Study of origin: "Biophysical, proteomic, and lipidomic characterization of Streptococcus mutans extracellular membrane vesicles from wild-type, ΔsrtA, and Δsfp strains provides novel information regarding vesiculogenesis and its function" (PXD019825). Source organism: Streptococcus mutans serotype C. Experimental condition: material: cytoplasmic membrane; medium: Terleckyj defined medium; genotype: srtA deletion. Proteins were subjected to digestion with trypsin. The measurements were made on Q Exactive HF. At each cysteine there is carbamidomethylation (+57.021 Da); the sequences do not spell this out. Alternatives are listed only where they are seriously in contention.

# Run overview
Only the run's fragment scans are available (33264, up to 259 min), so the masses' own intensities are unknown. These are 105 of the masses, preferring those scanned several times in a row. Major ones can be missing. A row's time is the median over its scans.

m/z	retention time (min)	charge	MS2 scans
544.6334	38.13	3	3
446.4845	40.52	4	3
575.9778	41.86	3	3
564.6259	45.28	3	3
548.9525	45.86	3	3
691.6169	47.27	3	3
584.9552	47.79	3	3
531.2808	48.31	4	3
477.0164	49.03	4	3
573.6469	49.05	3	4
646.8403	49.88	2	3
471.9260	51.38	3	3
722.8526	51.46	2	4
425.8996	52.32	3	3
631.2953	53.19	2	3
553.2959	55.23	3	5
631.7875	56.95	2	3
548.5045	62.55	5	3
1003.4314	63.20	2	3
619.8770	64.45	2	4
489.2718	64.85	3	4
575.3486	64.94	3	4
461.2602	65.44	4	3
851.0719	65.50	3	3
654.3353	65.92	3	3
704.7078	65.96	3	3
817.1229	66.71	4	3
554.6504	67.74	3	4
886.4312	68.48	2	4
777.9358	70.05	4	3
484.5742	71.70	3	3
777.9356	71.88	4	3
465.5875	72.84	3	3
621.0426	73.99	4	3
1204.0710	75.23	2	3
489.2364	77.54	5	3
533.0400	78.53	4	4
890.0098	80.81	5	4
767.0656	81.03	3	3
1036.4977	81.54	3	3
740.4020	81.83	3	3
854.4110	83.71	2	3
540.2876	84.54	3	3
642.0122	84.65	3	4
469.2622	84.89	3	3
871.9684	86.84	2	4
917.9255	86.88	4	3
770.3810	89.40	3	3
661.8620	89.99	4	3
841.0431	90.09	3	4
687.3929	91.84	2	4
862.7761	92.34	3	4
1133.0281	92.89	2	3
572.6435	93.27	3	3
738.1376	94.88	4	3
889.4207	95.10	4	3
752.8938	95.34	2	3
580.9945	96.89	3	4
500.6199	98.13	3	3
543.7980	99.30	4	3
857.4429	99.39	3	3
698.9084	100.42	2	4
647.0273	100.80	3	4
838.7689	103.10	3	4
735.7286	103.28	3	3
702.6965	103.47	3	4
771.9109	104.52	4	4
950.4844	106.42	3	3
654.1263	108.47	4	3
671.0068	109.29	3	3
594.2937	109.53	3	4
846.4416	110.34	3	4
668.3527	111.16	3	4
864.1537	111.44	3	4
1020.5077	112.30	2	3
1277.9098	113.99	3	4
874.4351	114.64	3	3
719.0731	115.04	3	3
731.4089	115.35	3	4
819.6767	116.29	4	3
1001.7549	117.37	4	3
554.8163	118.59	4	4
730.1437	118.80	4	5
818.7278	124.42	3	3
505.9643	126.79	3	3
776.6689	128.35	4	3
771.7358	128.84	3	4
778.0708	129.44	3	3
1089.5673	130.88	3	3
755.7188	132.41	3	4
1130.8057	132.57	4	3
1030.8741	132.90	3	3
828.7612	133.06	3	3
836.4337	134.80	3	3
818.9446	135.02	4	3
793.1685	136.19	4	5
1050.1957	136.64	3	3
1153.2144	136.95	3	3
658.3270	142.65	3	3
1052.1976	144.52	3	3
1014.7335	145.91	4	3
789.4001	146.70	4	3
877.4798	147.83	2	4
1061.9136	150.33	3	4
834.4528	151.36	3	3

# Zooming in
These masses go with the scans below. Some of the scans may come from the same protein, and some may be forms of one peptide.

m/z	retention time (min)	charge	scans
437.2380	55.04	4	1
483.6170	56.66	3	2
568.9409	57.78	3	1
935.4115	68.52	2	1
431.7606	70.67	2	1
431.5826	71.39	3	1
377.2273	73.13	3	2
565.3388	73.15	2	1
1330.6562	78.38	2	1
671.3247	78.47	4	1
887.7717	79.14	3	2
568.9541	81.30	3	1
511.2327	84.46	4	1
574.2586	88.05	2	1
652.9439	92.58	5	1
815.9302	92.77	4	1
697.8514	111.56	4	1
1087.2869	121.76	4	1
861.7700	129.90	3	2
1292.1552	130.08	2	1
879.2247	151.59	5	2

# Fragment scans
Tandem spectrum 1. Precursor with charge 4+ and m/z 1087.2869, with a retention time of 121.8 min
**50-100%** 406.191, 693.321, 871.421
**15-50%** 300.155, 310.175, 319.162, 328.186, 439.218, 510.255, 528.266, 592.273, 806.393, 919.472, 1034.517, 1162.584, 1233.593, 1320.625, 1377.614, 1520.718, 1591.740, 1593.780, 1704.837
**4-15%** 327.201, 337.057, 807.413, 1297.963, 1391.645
Ranked matches:
#1 EVVEAMCENTERPVIFPISNPTKLAEASAQDLITWSDGK, good
Source protein: Malolactic enzyme (IGS65_008360, A0AAX1K1Q5)
Identified fragments: 300.155 is VEA internal | 310.175 is b3-H2O+ | 319.162 is y3+ | 327.201 is PTK internal | 328.186 is b3+ | 406.191 is y4+ | 439.218 is b4-H2O+ | 510.255 is b5-H2O+ | 528.266 is b5+ | 592.273 is y5+ | 693.321 is y6+ | 806.393 is y7+ | 919.472 is y8+ | 1034.517 is y9+ | 1162.584 is y10+ | 1233.593 is y11+ | 1320.625 is y12+ | 1520.718 is y14+ | 1591.740 is y15+ | 1704.837 is y16+

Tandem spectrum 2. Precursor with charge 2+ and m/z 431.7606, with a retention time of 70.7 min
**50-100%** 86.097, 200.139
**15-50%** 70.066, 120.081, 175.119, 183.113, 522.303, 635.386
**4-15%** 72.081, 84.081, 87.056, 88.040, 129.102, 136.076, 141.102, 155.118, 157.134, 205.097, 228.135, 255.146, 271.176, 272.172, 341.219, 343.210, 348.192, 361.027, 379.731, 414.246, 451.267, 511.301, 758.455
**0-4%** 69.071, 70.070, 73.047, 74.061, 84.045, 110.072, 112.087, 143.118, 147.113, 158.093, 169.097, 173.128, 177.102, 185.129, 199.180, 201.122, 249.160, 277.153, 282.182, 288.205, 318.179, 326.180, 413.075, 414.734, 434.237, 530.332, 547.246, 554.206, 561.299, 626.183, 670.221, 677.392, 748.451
Ranked matches:
#1 NLLAYLR, firm
Source protein: Small ribosomal subunit protein uS15 (rpsO, Q8DWB3)
Identified fragments: 86.097 is imm L/I | 87.056 is a1+ | 112.087 is imm R-NH3 | 136.076 is imm Y | 157.134 is LA-CO internal | 158.093 is y1-NH3+ | 175.119 is y1+ | 185.129 is LA internal | 200.139 is a2+ | 228.135 is b2+ | 249.160 is YL-CO internal | 271.176 is y2-NH3+ | 277.153 is YL internal | 288.205 is y2+ | 341.219 is b3+ | 348.192 is LAY internal | 434.237 is y3-NH3+ | 451.267 is y3+ | 522.303 is y4+ | 635.386 is y5+

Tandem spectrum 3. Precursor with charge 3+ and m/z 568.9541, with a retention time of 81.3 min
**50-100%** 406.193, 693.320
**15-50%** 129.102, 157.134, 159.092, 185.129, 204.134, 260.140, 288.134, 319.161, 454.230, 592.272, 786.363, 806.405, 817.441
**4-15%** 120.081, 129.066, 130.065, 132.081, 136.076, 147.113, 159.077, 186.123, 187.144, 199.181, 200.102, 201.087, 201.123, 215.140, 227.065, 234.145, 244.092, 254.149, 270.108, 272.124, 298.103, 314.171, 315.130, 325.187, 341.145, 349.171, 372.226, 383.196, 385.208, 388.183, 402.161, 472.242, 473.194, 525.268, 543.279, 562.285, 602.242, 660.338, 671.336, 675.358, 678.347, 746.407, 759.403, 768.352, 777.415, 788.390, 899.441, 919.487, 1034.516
Against scan 1, the neutral mass is about 2641.28 Da lighter. Recurring here: scan 1's y3+, y4+, y5+, y6+, y7+, y8+ and y9+.
Ranked matches:
#1 LAEASAQDLITWSDGK, firm
Source protein: Malolactic enzyme (IGS65_008360, A0AAX1K1Q5)
Identified fragments: 129.102 is y1-H2O+ | 147.113 is y1+ | 157.134 is a2+ | 159.077 is AS internal | 159.092 is imm W | 185.129 is b2+ | 186.123 is y2-H2O+ | 187.144 is IT-CO internal | 200.102 is AQ internal | 201.087 is AE internal | 204.134 is y2+ | 215.140 is IT internal | 244.092 is QD internal | 260.140 is TW-CO internal | 272.124 is AEA internal | 288.134 is TW internal | 314.171 is b3+ | 315.130 is AQD internal | 319.161 is y3+ | 385.208 is b4+ | 388.183 is y4-H2O+ | 402.161 is SAQD internal | 406.193 is y4+ | 454.230 is b5-H2O+ | 472.242 is b5+ | 525.268 is b6-H2O+ | 543.279 is b6+ | 592.272 is y5+ | 671.336 is b7+ | 693.320 is y6+ | 768.352 is b8-H2O+ | 786.363 is b8+ | 788.390 is y7-H2O+ | 806.405 is y7+ | 899.441 is b9+ | 919.487 is y8+ | 1034.516 is y9+
Another precursor seems to contribute: TKEFATVLAALNVDSK (3+, m/z 569.65): 234.145 is y2+ | 349.171 is y3+ | 562.285 is y5+ | 678.347 is b6+ | 746.407 is y7+ | 777.415 is b7+ | 817.441 is y8+

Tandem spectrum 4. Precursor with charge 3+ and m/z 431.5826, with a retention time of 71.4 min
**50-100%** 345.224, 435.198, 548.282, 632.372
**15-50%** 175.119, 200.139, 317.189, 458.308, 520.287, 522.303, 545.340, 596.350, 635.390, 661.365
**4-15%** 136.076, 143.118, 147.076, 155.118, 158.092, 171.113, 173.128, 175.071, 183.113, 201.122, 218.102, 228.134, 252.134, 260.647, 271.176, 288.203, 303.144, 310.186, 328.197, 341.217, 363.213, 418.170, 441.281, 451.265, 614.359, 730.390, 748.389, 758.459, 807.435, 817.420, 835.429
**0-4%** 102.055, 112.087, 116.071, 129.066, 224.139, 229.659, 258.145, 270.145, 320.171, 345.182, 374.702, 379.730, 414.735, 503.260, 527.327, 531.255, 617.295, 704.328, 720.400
Ranked matches:
#1 YRDLISSLGLR, firm
Source protein: Small ribosomal subunit protein uS15 (rpsO, Q8DWB3)
Identified fragments: 112.087 is imm R-NH3 | 136.076 is imm Y | 143.118 is LG-CO internal | 147.076 is SS-CO internal | 158.092 is y1-NH3+ | 171.113 is LG internal | 173.128 is IS-CO internal | 175.071 is SS internal | 175.119 is y1+ | 183.113 is IS-H2O internal | 201.122 is IS internal | 218.102 is b3++ | 229.659 is y4++ | 258.145 is SLG internal | 271.176 is y2-NH3+ | 288.203 is y2+ | 303.144 is b2-NH3+ | 320.171 is b2+ | 328.197 is y3-NH3+ | 345.224 is y3+ | 374.702 is b6++ | 418.170 is b3-NH3+ | 435.198 is b3+ | 441.281 is y4-NH3+ | 458.308 is y4+ | 520.287 is a4+ | 527.327 is y5-H2O+ | 531.255 is b4-NH3+ | 545.340 is y5+ | 548.282 is b4+ | 614.359 is y6-H2O+ | 632.372 is y6+ | 661.365 is b5+ | 730.390 is b6-H2O+ | 807.435 is a7+ | 817.420 is b7-H2O+ | 835.429 is b7+

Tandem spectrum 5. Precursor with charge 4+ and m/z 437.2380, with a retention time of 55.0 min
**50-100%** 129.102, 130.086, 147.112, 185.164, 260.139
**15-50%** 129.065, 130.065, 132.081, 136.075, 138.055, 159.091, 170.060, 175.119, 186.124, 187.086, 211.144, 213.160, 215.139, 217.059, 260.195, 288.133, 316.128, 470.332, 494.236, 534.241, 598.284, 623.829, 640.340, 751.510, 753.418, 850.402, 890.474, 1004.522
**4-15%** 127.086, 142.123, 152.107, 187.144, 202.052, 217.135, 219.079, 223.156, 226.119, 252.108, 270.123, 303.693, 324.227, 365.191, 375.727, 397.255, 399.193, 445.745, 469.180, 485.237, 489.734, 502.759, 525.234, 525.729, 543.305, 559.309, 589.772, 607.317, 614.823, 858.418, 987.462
Ranked matches:
#1 VLTWEINHLNEHIK, firm
Source protein: Small ribosomal subunit protein uS15 (rpsO, Q8DWB3)
Identified fragments: 129.102 is y1-H2O+ | 130.086 is y1-NH3+ | 147.112 is y1+ | 159.091 is imm W | 185.164 is a2+ | 213.160 is b2+ | 260.195 is y2+ | 365.191 is INH internal | 397.255 is y3+ | 445.745 is y7++ | 494.236 is EINH internal | 502.759 is y8++ | 559.309 is y9++ | 614.823 is y10-H2O++ | 623.829 is y10++ | 640.340 is y5+ | 753.418 is y6+ | 890.474 is y7+ | 1004.522 is y8+

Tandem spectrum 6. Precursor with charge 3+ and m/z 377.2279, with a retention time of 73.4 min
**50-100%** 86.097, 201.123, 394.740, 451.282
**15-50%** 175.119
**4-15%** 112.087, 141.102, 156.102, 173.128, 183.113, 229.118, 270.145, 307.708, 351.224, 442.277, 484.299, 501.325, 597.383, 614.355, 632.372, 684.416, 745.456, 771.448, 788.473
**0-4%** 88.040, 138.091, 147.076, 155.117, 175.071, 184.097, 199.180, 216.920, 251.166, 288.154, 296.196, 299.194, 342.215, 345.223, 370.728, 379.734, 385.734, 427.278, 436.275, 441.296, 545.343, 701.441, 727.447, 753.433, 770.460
Ranked matches:
#1 DLISSLGLRR, firm
Source protein: Small ribosomal subunit protein uS15 (rpsO, Q8DWB3)
Identified fragments: 86.097 is imm L/I | 88.040 is a1+ | 112.087 is imm R-NH3 | 147.076 is SS-CO internal | 175.071 is SS internal | 175.119 is y1+ | 201.123 is a2+ | 229.118 is b2+ | 251.166 is y4++ | 270.145 is ISS-H2O internal | 288.154 is ISS internal | 299.194 is y5-NH3++ | 307.708 is y5++ | 342.215 is y6-H2O++ | 351.224 is y6++ | 385.734 is y7-H2O++ | 394.740 is y7++ | 427.278 is y3-NH3+ | 442.277 is y8-H2O++ | 451.282 is y8++ | 484.299 is y4-NH3+ | 501.325 is y4+ | 597.383 is y5-NH3+ | 684.416 is y6-NH3+ | 701.441 is y6+ | 770.460 is y7-H2O+ | 771.448 is y7-NH3+ | 788.473 is y7+

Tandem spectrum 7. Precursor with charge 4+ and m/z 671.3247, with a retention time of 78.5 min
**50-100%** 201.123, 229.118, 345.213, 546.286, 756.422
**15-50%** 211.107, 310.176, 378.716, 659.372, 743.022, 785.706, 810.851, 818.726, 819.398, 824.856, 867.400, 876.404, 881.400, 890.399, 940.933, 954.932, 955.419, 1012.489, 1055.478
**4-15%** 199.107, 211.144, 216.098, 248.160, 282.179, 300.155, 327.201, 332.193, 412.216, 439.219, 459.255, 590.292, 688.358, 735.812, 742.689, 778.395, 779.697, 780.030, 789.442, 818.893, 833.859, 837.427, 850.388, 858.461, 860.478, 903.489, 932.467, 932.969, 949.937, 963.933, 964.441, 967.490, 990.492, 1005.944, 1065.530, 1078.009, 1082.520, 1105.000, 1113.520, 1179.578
Ranked matches:
#1 EVVEAMCENTERPVIFPISNPTK + a sodium ion in place of a proton (+21.982 Da) (site open), good
Source protein: Malolactic enzyme (IGS65_008360, A0AAX1K1Q5)
Identified fragments: 199.107 is PT internal | 201.123 is a2+ | 211.107 is b2-H2O+ | 211.144 is PI internal | 216.098 is NT internal | 229.118 is b2+ | 248.160 is y2+ | 300.155 is VEA internal | 310.176 is b3-H2O+ | 327.201 is y3-H2O+ | 345.213 is y3+ | 378.716 is y7++ | 412.216 is PISN internal | 439.219 is b4-H2O+ | 459.255 is y4+ | 546.286 is y5+ | 659.372 is y6+ | 742.689 is y19+++ | 743.022 is y19+++ iso1 | 756.422 is y7+ | 785.706 is y20+++ | 818.726 is y21+++ | 824.856 is b14-H2O++ | 833.859 is b14++ | 881.400 is b15-H2O++ | 890.399 is b15++ | 903.489 is y8+ | 932.467 is y16++ | 932.969 is y16++ iso1 | 954.932 is b16-H2O++ | 955.419 is b16-NH3++ | 963.933 is b16++ | 964.441 is b16++ iso1 | 1012.489 is y17++ | 1078.009 is y18++ | 1113.520 is y19++

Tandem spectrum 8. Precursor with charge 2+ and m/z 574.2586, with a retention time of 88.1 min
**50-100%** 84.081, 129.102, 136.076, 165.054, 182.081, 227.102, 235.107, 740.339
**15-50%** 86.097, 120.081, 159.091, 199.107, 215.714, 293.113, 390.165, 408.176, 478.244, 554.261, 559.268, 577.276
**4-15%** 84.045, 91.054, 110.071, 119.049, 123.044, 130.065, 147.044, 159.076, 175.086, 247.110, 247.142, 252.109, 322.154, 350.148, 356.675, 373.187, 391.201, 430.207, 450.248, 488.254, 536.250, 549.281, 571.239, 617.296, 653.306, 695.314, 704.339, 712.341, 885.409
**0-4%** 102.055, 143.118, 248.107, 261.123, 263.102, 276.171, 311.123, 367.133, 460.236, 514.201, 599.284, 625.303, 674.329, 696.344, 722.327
Ranked matches:
#1 DFKWYPEY, firm
Source protein: Malolactic enzyme (IGS65_008360, A0AAX1K1Q5)
Identified fragments: 84.045 is imm E-H2O | 84.081 is imm K-NH3 | 102.055 is imm E | 120.081 is imm F | 136.076 is imm Y | 159.091 is imm W | 182.081 is y1+ | 199.107 is PE-CO internal | 227.102 is PE internal | 235.107 is a2+ | 261.123 is YP internal | 263.102 is b2+ | 276.171 is FK internal | 293.113 is y2-H2O+ | 311.123 is y2+ | 322.154 is WY-CO internal | 350.148 is WY internal | 373.187 is b3-H2O+ | 390.165 is y3-H2O+ | 391.201 is b3+ | 408.176 is y3+ | 478.244 is KWY internal | 549.281 is a4+ | 559.268 is b4-H2O+ | 571.239 is y4+ | 577.276 is b4+ | 712.341 is a5+ | 722.327 is b5-H2O+ | 740.339 is b5+ | 885.409 is y6+

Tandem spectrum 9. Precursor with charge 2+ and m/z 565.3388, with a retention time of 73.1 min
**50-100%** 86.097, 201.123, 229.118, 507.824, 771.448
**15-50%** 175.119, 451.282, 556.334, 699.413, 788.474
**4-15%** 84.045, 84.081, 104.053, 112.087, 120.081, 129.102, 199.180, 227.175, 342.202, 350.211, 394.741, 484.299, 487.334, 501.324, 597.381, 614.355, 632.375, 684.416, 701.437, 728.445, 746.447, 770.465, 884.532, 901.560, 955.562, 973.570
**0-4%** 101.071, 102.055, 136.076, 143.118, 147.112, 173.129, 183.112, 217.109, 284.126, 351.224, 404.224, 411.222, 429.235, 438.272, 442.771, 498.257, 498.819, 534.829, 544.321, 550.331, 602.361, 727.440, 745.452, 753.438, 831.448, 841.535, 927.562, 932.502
The same neutral mass as scan 6, at another charge and at about the same time. Shared peaks include that scan's b2+, y1+, y4+, y6+, y6++, y7+, y7++ and y8++.
Ranked matches:
#1 DLISSLGLRR, firm
Source protein: Small ribosomal subunit protein uS15 (rpsO, Q8DWB3)
Identified fragments: 86.097 is imm L/I | 112.087 is imm R-NH3 | 175.119 is y1+ | 199.180 is LI-CO internal | 201.123 is a2+ | 227.175 is LI internal | 229.118 is b2+ | 342.202 is b3+ | 351.224 is y6++ | 394.741 is y7++ | 411.222 is b4-H2O+ | 429.235 is b4+ | 442.771 is y8-NH3++ | 451.282 is y8++ | 484.299 is y4-NH3+ | 498.257 is b5-H2O+ | 498.819 is y9-H2O++ | 501.324 is y4+ | 507.824 is y9++ | 556.334 is precursor-H2O++ | 597.381 is y5-NH3+ | 684.416 is y6-NH3+ | 701.437 is y6+ | 770.465 is y7-H2O+ | 771.448 is y7-NH3+ | 788.474 is y7+ | 884.532 is y8-NH3+ | 901.560 is y8+ | 927.562 is a9+ | 955.562 is b9+

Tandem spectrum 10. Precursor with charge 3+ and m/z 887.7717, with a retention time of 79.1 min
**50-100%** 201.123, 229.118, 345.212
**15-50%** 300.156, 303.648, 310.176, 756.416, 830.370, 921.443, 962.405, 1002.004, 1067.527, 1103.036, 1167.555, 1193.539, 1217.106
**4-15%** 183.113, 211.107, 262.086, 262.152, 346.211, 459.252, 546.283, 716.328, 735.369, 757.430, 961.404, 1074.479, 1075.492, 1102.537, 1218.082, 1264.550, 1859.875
Against scan 7, this peptide measures about 20.98 Da lighter. Recurring here: that scan's b2+, y3+, y4+, y5+ and y7+. Moved by the same mass, divided by the ion's charge: that scan's y17++ to 1002.004, y18++ to 1067.527, y19++ to 1103.036.
Ranked matches:
#1 EVVEAMCEN[Deamidated]TERPVIFPISNPTK, fair
Source protein: Malolactic enzyme (IGS65_008360, A0AAX1K1Q5), if the peptide is right
Identified fragments: 201.123 is a2+ | 211.107 is b2-H2O+ | 229.118 is b2+ | 300.156 is VEA internal | 310.176 is b3-H2O+ | 345.212 is y3+ | 459.252 is y4+ | 546.283 is y5+ | 756.416 is y7+ | 1002.004 is y17++ | 1067.527 is y18++ | 1103.036 is y19++ | 1167.555 is y20++ | 1217.106 is y21++

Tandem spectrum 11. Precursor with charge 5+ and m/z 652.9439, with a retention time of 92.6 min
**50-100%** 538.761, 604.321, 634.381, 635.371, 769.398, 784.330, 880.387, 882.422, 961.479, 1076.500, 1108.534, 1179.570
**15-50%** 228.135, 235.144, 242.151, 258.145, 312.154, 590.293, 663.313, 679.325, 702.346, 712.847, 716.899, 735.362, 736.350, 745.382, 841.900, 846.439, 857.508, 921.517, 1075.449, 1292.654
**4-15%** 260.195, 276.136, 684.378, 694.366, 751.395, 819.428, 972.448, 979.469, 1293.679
Ranked matches:
#1 GIAIKPSGNTVYAPVDGTVQIAFDTGHAYGIK, tentative
Source protein: PTS system sucrose-specific EIIBCA component (scrA, P12655), if the peptide is right
Identified fragments: 242.151 is b3+ | 258.145 is GTV internal | 260.195 is y2+ | 312.154 is PVD internal | 590.293 is y11++ | 702.346 is y13-NH3++ | 751.395 is y14-H2O++ | 846.439 is y8+ | 921.517 is b10-H2O+ | 1108.534 is y10+ | 1179.570 is y11+ | 1292.654 is y12+

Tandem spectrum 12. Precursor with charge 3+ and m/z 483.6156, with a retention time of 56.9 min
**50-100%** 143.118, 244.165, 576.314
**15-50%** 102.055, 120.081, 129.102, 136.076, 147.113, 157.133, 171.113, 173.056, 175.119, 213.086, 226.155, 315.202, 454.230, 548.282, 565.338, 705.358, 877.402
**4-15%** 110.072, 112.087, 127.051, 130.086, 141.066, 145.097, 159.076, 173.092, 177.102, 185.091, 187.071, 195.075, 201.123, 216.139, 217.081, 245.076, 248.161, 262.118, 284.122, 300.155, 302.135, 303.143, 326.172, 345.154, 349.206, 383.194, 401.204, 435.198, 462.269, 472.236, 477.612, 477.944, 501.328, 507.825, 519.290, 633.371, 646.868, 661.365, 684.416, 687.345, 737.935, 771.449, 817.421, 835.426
Against scan 4, this peptide measures about 156.10 Da heavier. The peaks in common include scan 4's b3+, b4+, b5+, b7+ and y1+. Moved by the same mass: that scan's y3+ to 501.328 (y4+ here).
Ranked matches:
#1 YRDLISSLGLRR, firm
Source protein: Small ribosomal subunit protein uS15 (rpsO, Q8DWB3)
Identified fragments: 112.087 is imm R-NH3 | 136.076 is imm Y | 175.119 is y1+ | 303.143 is b2-NH3+ | 435.198 is b3+ | 477.612 is precursor-H2O+++ | 477.944 is precursor-NH3+++ | 501.328 is y4+ | 507.825 is y9++ | 548.282 is b4+ | 565.338 is y10++ | 633.371 is a5+ | 661.365 is b5+ | 684.416 is y6-NH3+ | 771.449 is y7-NH3+ | 817.421 is b7-H2O+ | 835.426 is b7+
Another precursor seems to contribute: GLETAVGDEGGFAPK (3+, m/z 483.24): 147.113 is y1+ | 171.113 is b2+ | 244.165 is y2+ | 300.155 is b3+ | 315.202 is y3+ | 401.204 is b4+ | 462.269 is y4+ | 472.236 is b5+ | 519.290 is y5+ | 576.314 is y6+ | 705.358 is y7+ | 877.402 is y9+

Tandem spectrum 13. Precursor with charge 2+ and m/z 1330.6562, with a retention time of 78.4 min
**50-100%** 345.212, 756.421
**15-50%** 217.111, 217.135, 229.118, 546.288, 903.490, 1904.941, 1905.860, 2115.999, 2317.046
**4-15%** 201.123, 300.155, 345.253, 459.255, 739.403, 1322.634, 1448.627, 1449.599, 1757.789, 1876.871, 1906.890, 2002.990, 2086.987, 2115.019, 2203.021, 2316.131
Against scan 7, the neutral mass is about 21.97 Da lighter. Recurring here: that scan's b2+, y3+, y4+, y5+, y7+ and y8+.
Ranked matches:
#1 EVVEAMCENTERPVIFPISNPTK, good
Source protein: Malolactic enzyme (IGS65_008360, A0AAX1K1Q5)
Identified fragments: 201.123 is a2+ | 229.118 is b2+ | 300.155 is VEA internal | 345.212 is y3+ | 459.255 is y4+ | 546.288 is y5+ | 739.403 is y7-NH3+ | 756.421 is y7+ | 903.490 is y8+ | 2115.019 is b18+ | 2115.999 is y18-NH3+

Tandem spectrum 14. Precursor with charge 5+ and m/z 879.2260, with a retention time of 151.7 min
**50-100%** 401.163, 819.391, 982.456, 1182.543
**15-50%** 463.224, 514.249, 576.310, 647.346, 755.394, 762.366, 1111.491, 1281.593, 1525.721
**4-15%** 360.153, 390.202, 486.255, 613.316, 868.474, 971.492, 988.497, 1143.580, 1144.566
Ranked matches: unassigned

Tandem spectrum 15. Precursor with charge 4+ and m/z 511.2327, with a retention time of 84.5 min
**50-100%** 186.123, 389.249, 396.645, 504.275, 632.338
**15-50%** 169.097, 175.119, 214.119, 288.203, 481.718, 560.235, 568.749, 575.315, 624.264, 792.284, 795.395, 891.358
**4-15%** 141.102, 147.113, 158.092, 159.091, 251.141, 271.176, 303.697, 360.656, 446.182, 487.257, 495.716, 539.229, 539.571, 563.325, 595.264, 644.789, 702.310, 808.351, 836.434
Ranked matches:
#1 RCADELASCDLSM[Oxidation]QTIR, tentative
Source protein: GTP pyrophosphokinase family protein (IGS65_003565, A0AAX1K446), if the peptide is right
Identified fragments: 158.092 is y1-NH3+ | 175.119 is y1+ | 186.123 is y3-H2O++ | 271.176 is y2-NH3+ | 288.203 is y2+ | 389.249 is y3+

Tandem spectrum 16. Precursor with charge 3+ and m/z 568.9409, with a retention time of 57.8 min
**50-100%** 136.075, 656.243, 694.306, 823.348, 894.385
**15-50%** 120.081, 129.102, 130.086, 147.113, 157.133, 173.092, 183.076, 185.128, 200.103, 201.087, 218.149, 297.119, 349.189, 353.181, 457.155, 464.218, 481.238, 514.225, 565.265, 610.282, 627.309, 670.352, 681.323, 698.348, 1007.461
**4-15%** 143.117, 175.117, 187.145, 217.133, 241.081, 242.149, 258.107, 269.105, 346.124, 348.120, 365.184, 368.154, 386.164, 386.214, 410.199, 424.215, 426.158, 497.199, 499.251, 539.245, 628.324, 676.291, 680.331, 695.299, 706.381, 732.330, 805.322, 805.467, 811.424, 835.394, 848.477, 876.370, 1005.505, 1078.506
Ranked matches:
#1 AQEQGLALAEETDMAK, firm
Source protein: Malolactic enzyme (IGS65_008360, A0AAX1K1Q5)
Identified fragments: 129.102 is y1-H2O+ | 130.086 is y1-NH3+ | 147.113 is y1+ | 157.133 is LA-CO internal | 173.092 is AE-CO internal | 183.076 is b2-NH3+ | 185.128 is LA internal | 200.103 is b2+ | 201.087 is AE internal | 218.149 is y2+ | 242.149 is GLA internal | 258.107 is QE internal | 346.124 is ETD internal | 348.120 is TDM internal | 349.189 is y3+ | 368.154 is QEQ-H2O internal | 386.164 is QEQ internal | 464.218 is y4+ | 497.199 is b5-NH3+ | 514.225 is b5+ | 565.265 is y5+ | 610.282 is b6-NH3+ | 627.309 is b6+ | 670.352 is a7+ | 676.291 is y6-H2O+ | 680.331 is b7-H2O+ | 681.323 is b7-NH3+ | 694.306 is y6+ | 698.348 is b7+ | 811.424 is b8+ | 823.348 is y7+ | 876.370 is y8-H2O+ | 894.385 is y8+ | 1007.461 is y9+ | 1078.506 is y10+

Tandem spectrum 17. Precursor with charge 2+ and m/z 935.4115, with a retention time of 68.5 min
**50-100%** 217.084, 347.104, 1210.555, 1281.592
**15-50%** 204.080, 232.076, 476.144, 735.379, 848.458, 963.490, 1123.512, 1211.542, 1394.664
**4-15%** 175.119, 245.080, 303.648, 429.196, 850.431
Ranked matches:
#1 CADELASCDLSMQTIR, firm
Source protein: GTP pyrophosphokinase family protein (IGS65_003565, A0AAX1K446)
Identified fragments: 175.119 is y1+ | 204.080 is a2+ | 232.076 is b2+ | 347.104 is b3+ | 429.196 is ADEL internal | 476.144 is b4+ | 735.379 is y6+ | 848.458 is y7+ | 963.490 is y8+ | 1123.512 is y9+ | 1210.555 is y10+ | 1281.592 is y11+ | 1394.664 is y12+

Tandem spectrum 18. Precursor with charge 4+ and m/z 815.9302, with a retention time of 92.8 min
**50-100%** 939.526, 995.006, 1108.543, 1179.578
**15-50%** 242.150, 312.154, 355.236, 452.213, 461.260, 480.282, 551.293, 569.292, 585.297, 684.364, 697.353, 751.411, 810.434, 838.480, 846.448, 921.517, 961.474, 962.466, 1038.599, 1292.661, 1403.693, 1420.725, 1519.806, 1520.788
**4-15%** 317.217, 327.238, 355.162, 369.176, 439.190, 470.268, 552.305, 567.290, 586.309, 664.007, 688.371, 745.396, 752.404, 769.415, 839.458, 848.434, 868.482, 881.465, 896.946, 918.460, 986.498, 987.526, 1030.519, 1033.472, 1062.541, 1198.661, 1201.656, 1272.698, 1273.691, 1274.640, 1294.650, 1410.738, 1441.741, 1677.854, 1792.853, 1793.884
Ranked matches:
#1 GIAIKPSGNTVYAPVDGTVQIAFDTGHAYGIK, firm
Source protein: PTS system sucrose-specific EIIBCA component (scrA, P12655)
Identified fragments: 242.150 is b3+ | 312.154 is PVD internal | 317.217 is y3+ | 327.238 is a4+ | 355.236 is b4+ | 369.176 is PVDG internal | 461.260 is b10-H2O++ | 470.268 is b10++ | 480.282 is y4+ | 569.292 is PVDGTV internal | 688.371 is y6+ | 745.396 is y7+ | 838.480 is b9+ | 846.448 is y8+ | 896.946 is y17++ | 921.517 is b10-H2O+ | 939.526 is b10+ | 961.474 is y9+ | 986.498 is y19-NH3++ | 995.006 is y19++ | 1030.519 is y20++ | 1038.599 is b11+ | 1108.543 is y10+ | 1179.578 is y11+ | 1201.656 is b12+ | 1272.698 is b13+ | 1273.691 is b13+ iso1 | 1274.640 is y12-H2O+ | 1292.661 is y12+ | 1403.693 is y13-NH3+ | 1420.725 is y13+ | 1519.806 is y14+ | 1677.854 is y16+

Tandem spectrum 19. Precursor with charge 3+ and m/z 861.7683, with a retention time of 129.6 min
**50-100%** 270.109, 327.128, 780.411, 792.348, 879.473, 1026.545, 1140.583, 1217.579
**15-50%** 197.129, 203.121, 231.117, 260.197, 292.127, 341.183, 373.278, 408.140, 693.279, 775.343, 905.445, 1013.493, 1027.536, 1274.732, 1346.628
Ranked matches:
#1 TDGQYQVIIGPGDVNFVYDEIIK, good
Source protein: PTS system sucrose-specific EIIBCA component (scrA, P12655)
Identified fragments: 260.197 is y2+ | 270.109 is PGD internal | 292.127 is QY internal | 327.128 is GPGD internal | 373.278 is y3+ | 408.140 is YDE internal | 693.279 is b6+ | 780.411 is y6+ | 792.348 is b7+ | 879.473 is y7+ | 1026.545 is y8+ | 1140.583 is y9+

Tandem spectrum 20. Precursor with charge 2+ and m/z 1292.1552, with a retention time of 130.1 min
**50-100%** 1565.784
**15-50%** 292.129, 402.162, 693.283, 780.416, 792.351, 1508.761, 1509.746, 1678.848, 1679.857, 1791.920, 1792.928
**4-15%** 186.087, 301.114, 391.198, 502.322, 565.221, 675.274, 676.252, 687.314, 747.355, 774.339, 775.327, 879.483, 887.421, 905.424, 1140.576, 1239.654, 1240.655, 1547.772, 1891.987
The same neutral mass as scan 19, at another charge and at about the same time. Shared peaks include that scan's b6+, b7+, y6+, y7+ and y9+.
Ranked matches:
#1 TDGQYQVIIGPGDVNFVYDEIIK, firm
Source protein: PTS system sucrose-specific EIIBCA component (scrA, P12655)
Identified fragments: 186.087 is GQ internal | 292.129 is QY internal | 301.114 is DGQ internal | 391.198 is YQV internal | 402.162 is b4+ | 502.322 is y4+ | 565.221 is b5+ | 675.274 is b6-H2O+ | 676.252 is b6-NH3+ | 693.283 is b6+ | 774.339 is b7-H2O+ | 775.327 is b7-NH3+ | 780.416 is y6+ | 792.351 is b7+ | 879.483 is y7+ | 887.421 is b8-H2O+ | 905.424 is b8+ | 1140.576 is y9+ | 1239.654 is y10+ | 1240.655 is y10+ iso1 | 1508.761 is y13+ | 1547.772 is y14-H2O+ | 1565.784 is y14+ | 1678.848 is y15+ | 1679.857 is y15+ iso1 | 1791.920 is y16+ | 1792.928 is y16+ iso1

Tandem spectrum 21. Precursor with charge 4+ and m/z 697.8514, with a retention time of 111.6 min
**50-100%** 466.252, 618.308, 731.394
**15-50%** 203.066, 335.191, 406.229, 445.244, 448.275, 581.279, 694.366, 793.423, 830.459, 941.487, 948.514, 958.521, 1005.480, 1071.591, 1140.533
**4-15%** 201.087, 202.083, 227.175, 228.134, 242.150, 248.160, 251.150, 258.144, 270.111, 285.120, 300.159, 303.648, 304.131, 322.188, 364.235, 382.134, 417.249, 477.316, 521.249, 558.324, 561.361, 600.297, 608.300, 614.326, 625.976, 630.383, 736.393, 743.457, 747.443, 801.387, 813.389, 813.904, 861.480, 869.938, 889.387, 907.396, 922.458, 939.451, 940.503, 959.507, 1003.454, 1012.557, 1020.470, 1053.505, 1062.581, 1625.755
Ranked matches:
#1 SDNGAEILIHIGIDTVSMEGKGFEQK, good
Source protein: PTS system sucrose-specific EIIBCA component (scrA, P12655)
Identified fragments: 203.066 is b2+ | 258.144 is y2-NH3+ | 608.300 is y5+ | 625.976 is y17+++ | 736.393 is y6+ | 793.423 is y7+ | 813.389 is y15++ | 869.938 is y16++ | 922.458 is y8+ | 1053.505 is y9+ | 1140.533 is y10+ | 1625.755 is y15+

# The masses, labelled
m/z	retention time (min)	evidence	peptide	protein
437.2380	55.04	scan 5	VLTWEINHLNEHIK	rpsO
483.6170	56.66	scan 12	YRDLISSLGLRR	rpsO
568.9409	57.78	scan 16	AQEQGLALAEETDMAK	Malolactic enzyme (A0AAX1K1Q5)
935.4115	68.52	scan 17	CADELASCDLSMQTIR	GTP pyrophosphokinase family protein (A0AAX1K446)
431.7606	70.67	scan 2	NLLAYLR	rpsO
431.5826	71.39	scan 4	YRDLISSLGLR	rpsO
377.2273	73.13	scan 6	DLISSLGLRR	rpsO
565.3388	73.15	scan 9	DLISSLGLRR	rpsO
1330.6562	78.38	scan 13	EVVEAMCENTERPVIFPISNPTK	Malolactic enzyme (A0AAX1K1Q5)
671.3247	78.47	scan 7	EVVEAMCENTERPVIFPISNPTK and a sodium ion in place of a proton (+21.982 Da), position not fixed by the fragments	Malolactic enzyme (A0AAX1K1Q5)
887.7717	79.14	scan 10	EVVEAMCEN[Deamidated]TERPVIFPISNPTK (uncertain)	Malolactic enzyme (A0AAX1K1Q5), if the peptide is right
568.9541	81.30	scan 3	LAEASAQDLITWSDGK	Malolactic enzyme (A0AAX1K1Q5)
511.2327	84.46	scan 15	RCADELASCDLSM[Oxidation]QTIR (uncertain)	GTP pyrophosphokinase family protein (A0AAX1K446), if the peptide is right
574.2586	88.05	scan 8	DFKWYPEY	Malolactic enzyme (A0AAX1K1Q5)
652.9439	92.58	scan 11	GIAIKPSGNTVYAPVDGTVQIAFDTGHAYGIK (uncertain)	scrA, if the peptide is right
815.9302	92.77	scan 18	GIAIKPSGNTVYAPVDGTVQIAFDTGHAYGIK	scrA
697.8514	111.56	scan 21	SDNGAEILIHIGIDTVSMEGKGFEQK	scrA
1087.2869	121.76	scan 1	EVVEAMCENTERPVIFPISNPTKLAEASAQDLITWSDGK	Malolactic enzyme (A0AAX1K1Q5)
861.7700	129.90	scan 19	TDGQYQVIIGPGDVNFVYDEIIK	scrA
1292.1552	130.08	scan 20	TDGQYQVIIGPGDVNFVYDEIIK	scrA
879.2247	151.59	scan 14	unknown	-

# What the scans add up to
- Scans 1, 3, 7, 8, 13 and 16: 5 peptides of Malolactic enzyme (IGS65_008360, A0AAX1K1Q5). These scans cover residues 384-422, 514-529 and 533-540 of its 540 residues. Scan 10 may belong here too.
- Scans 2, 4, 5, 6, 9 and 12: 5 peptides of Small ribosomal subunit protein uS15 (rpsO, Q8DWB3). These scans cover residues 31-44, 65-71 and 78-89 of its 89 residues.
- Scans 18, 19, 20 and 21: 3 peptides of PTS system sucrose-specific EIIBCA component (scrA, P12655). These scans cover residues 56-78 and 544-601 of its 664 residues. Scan 11 may belong here too.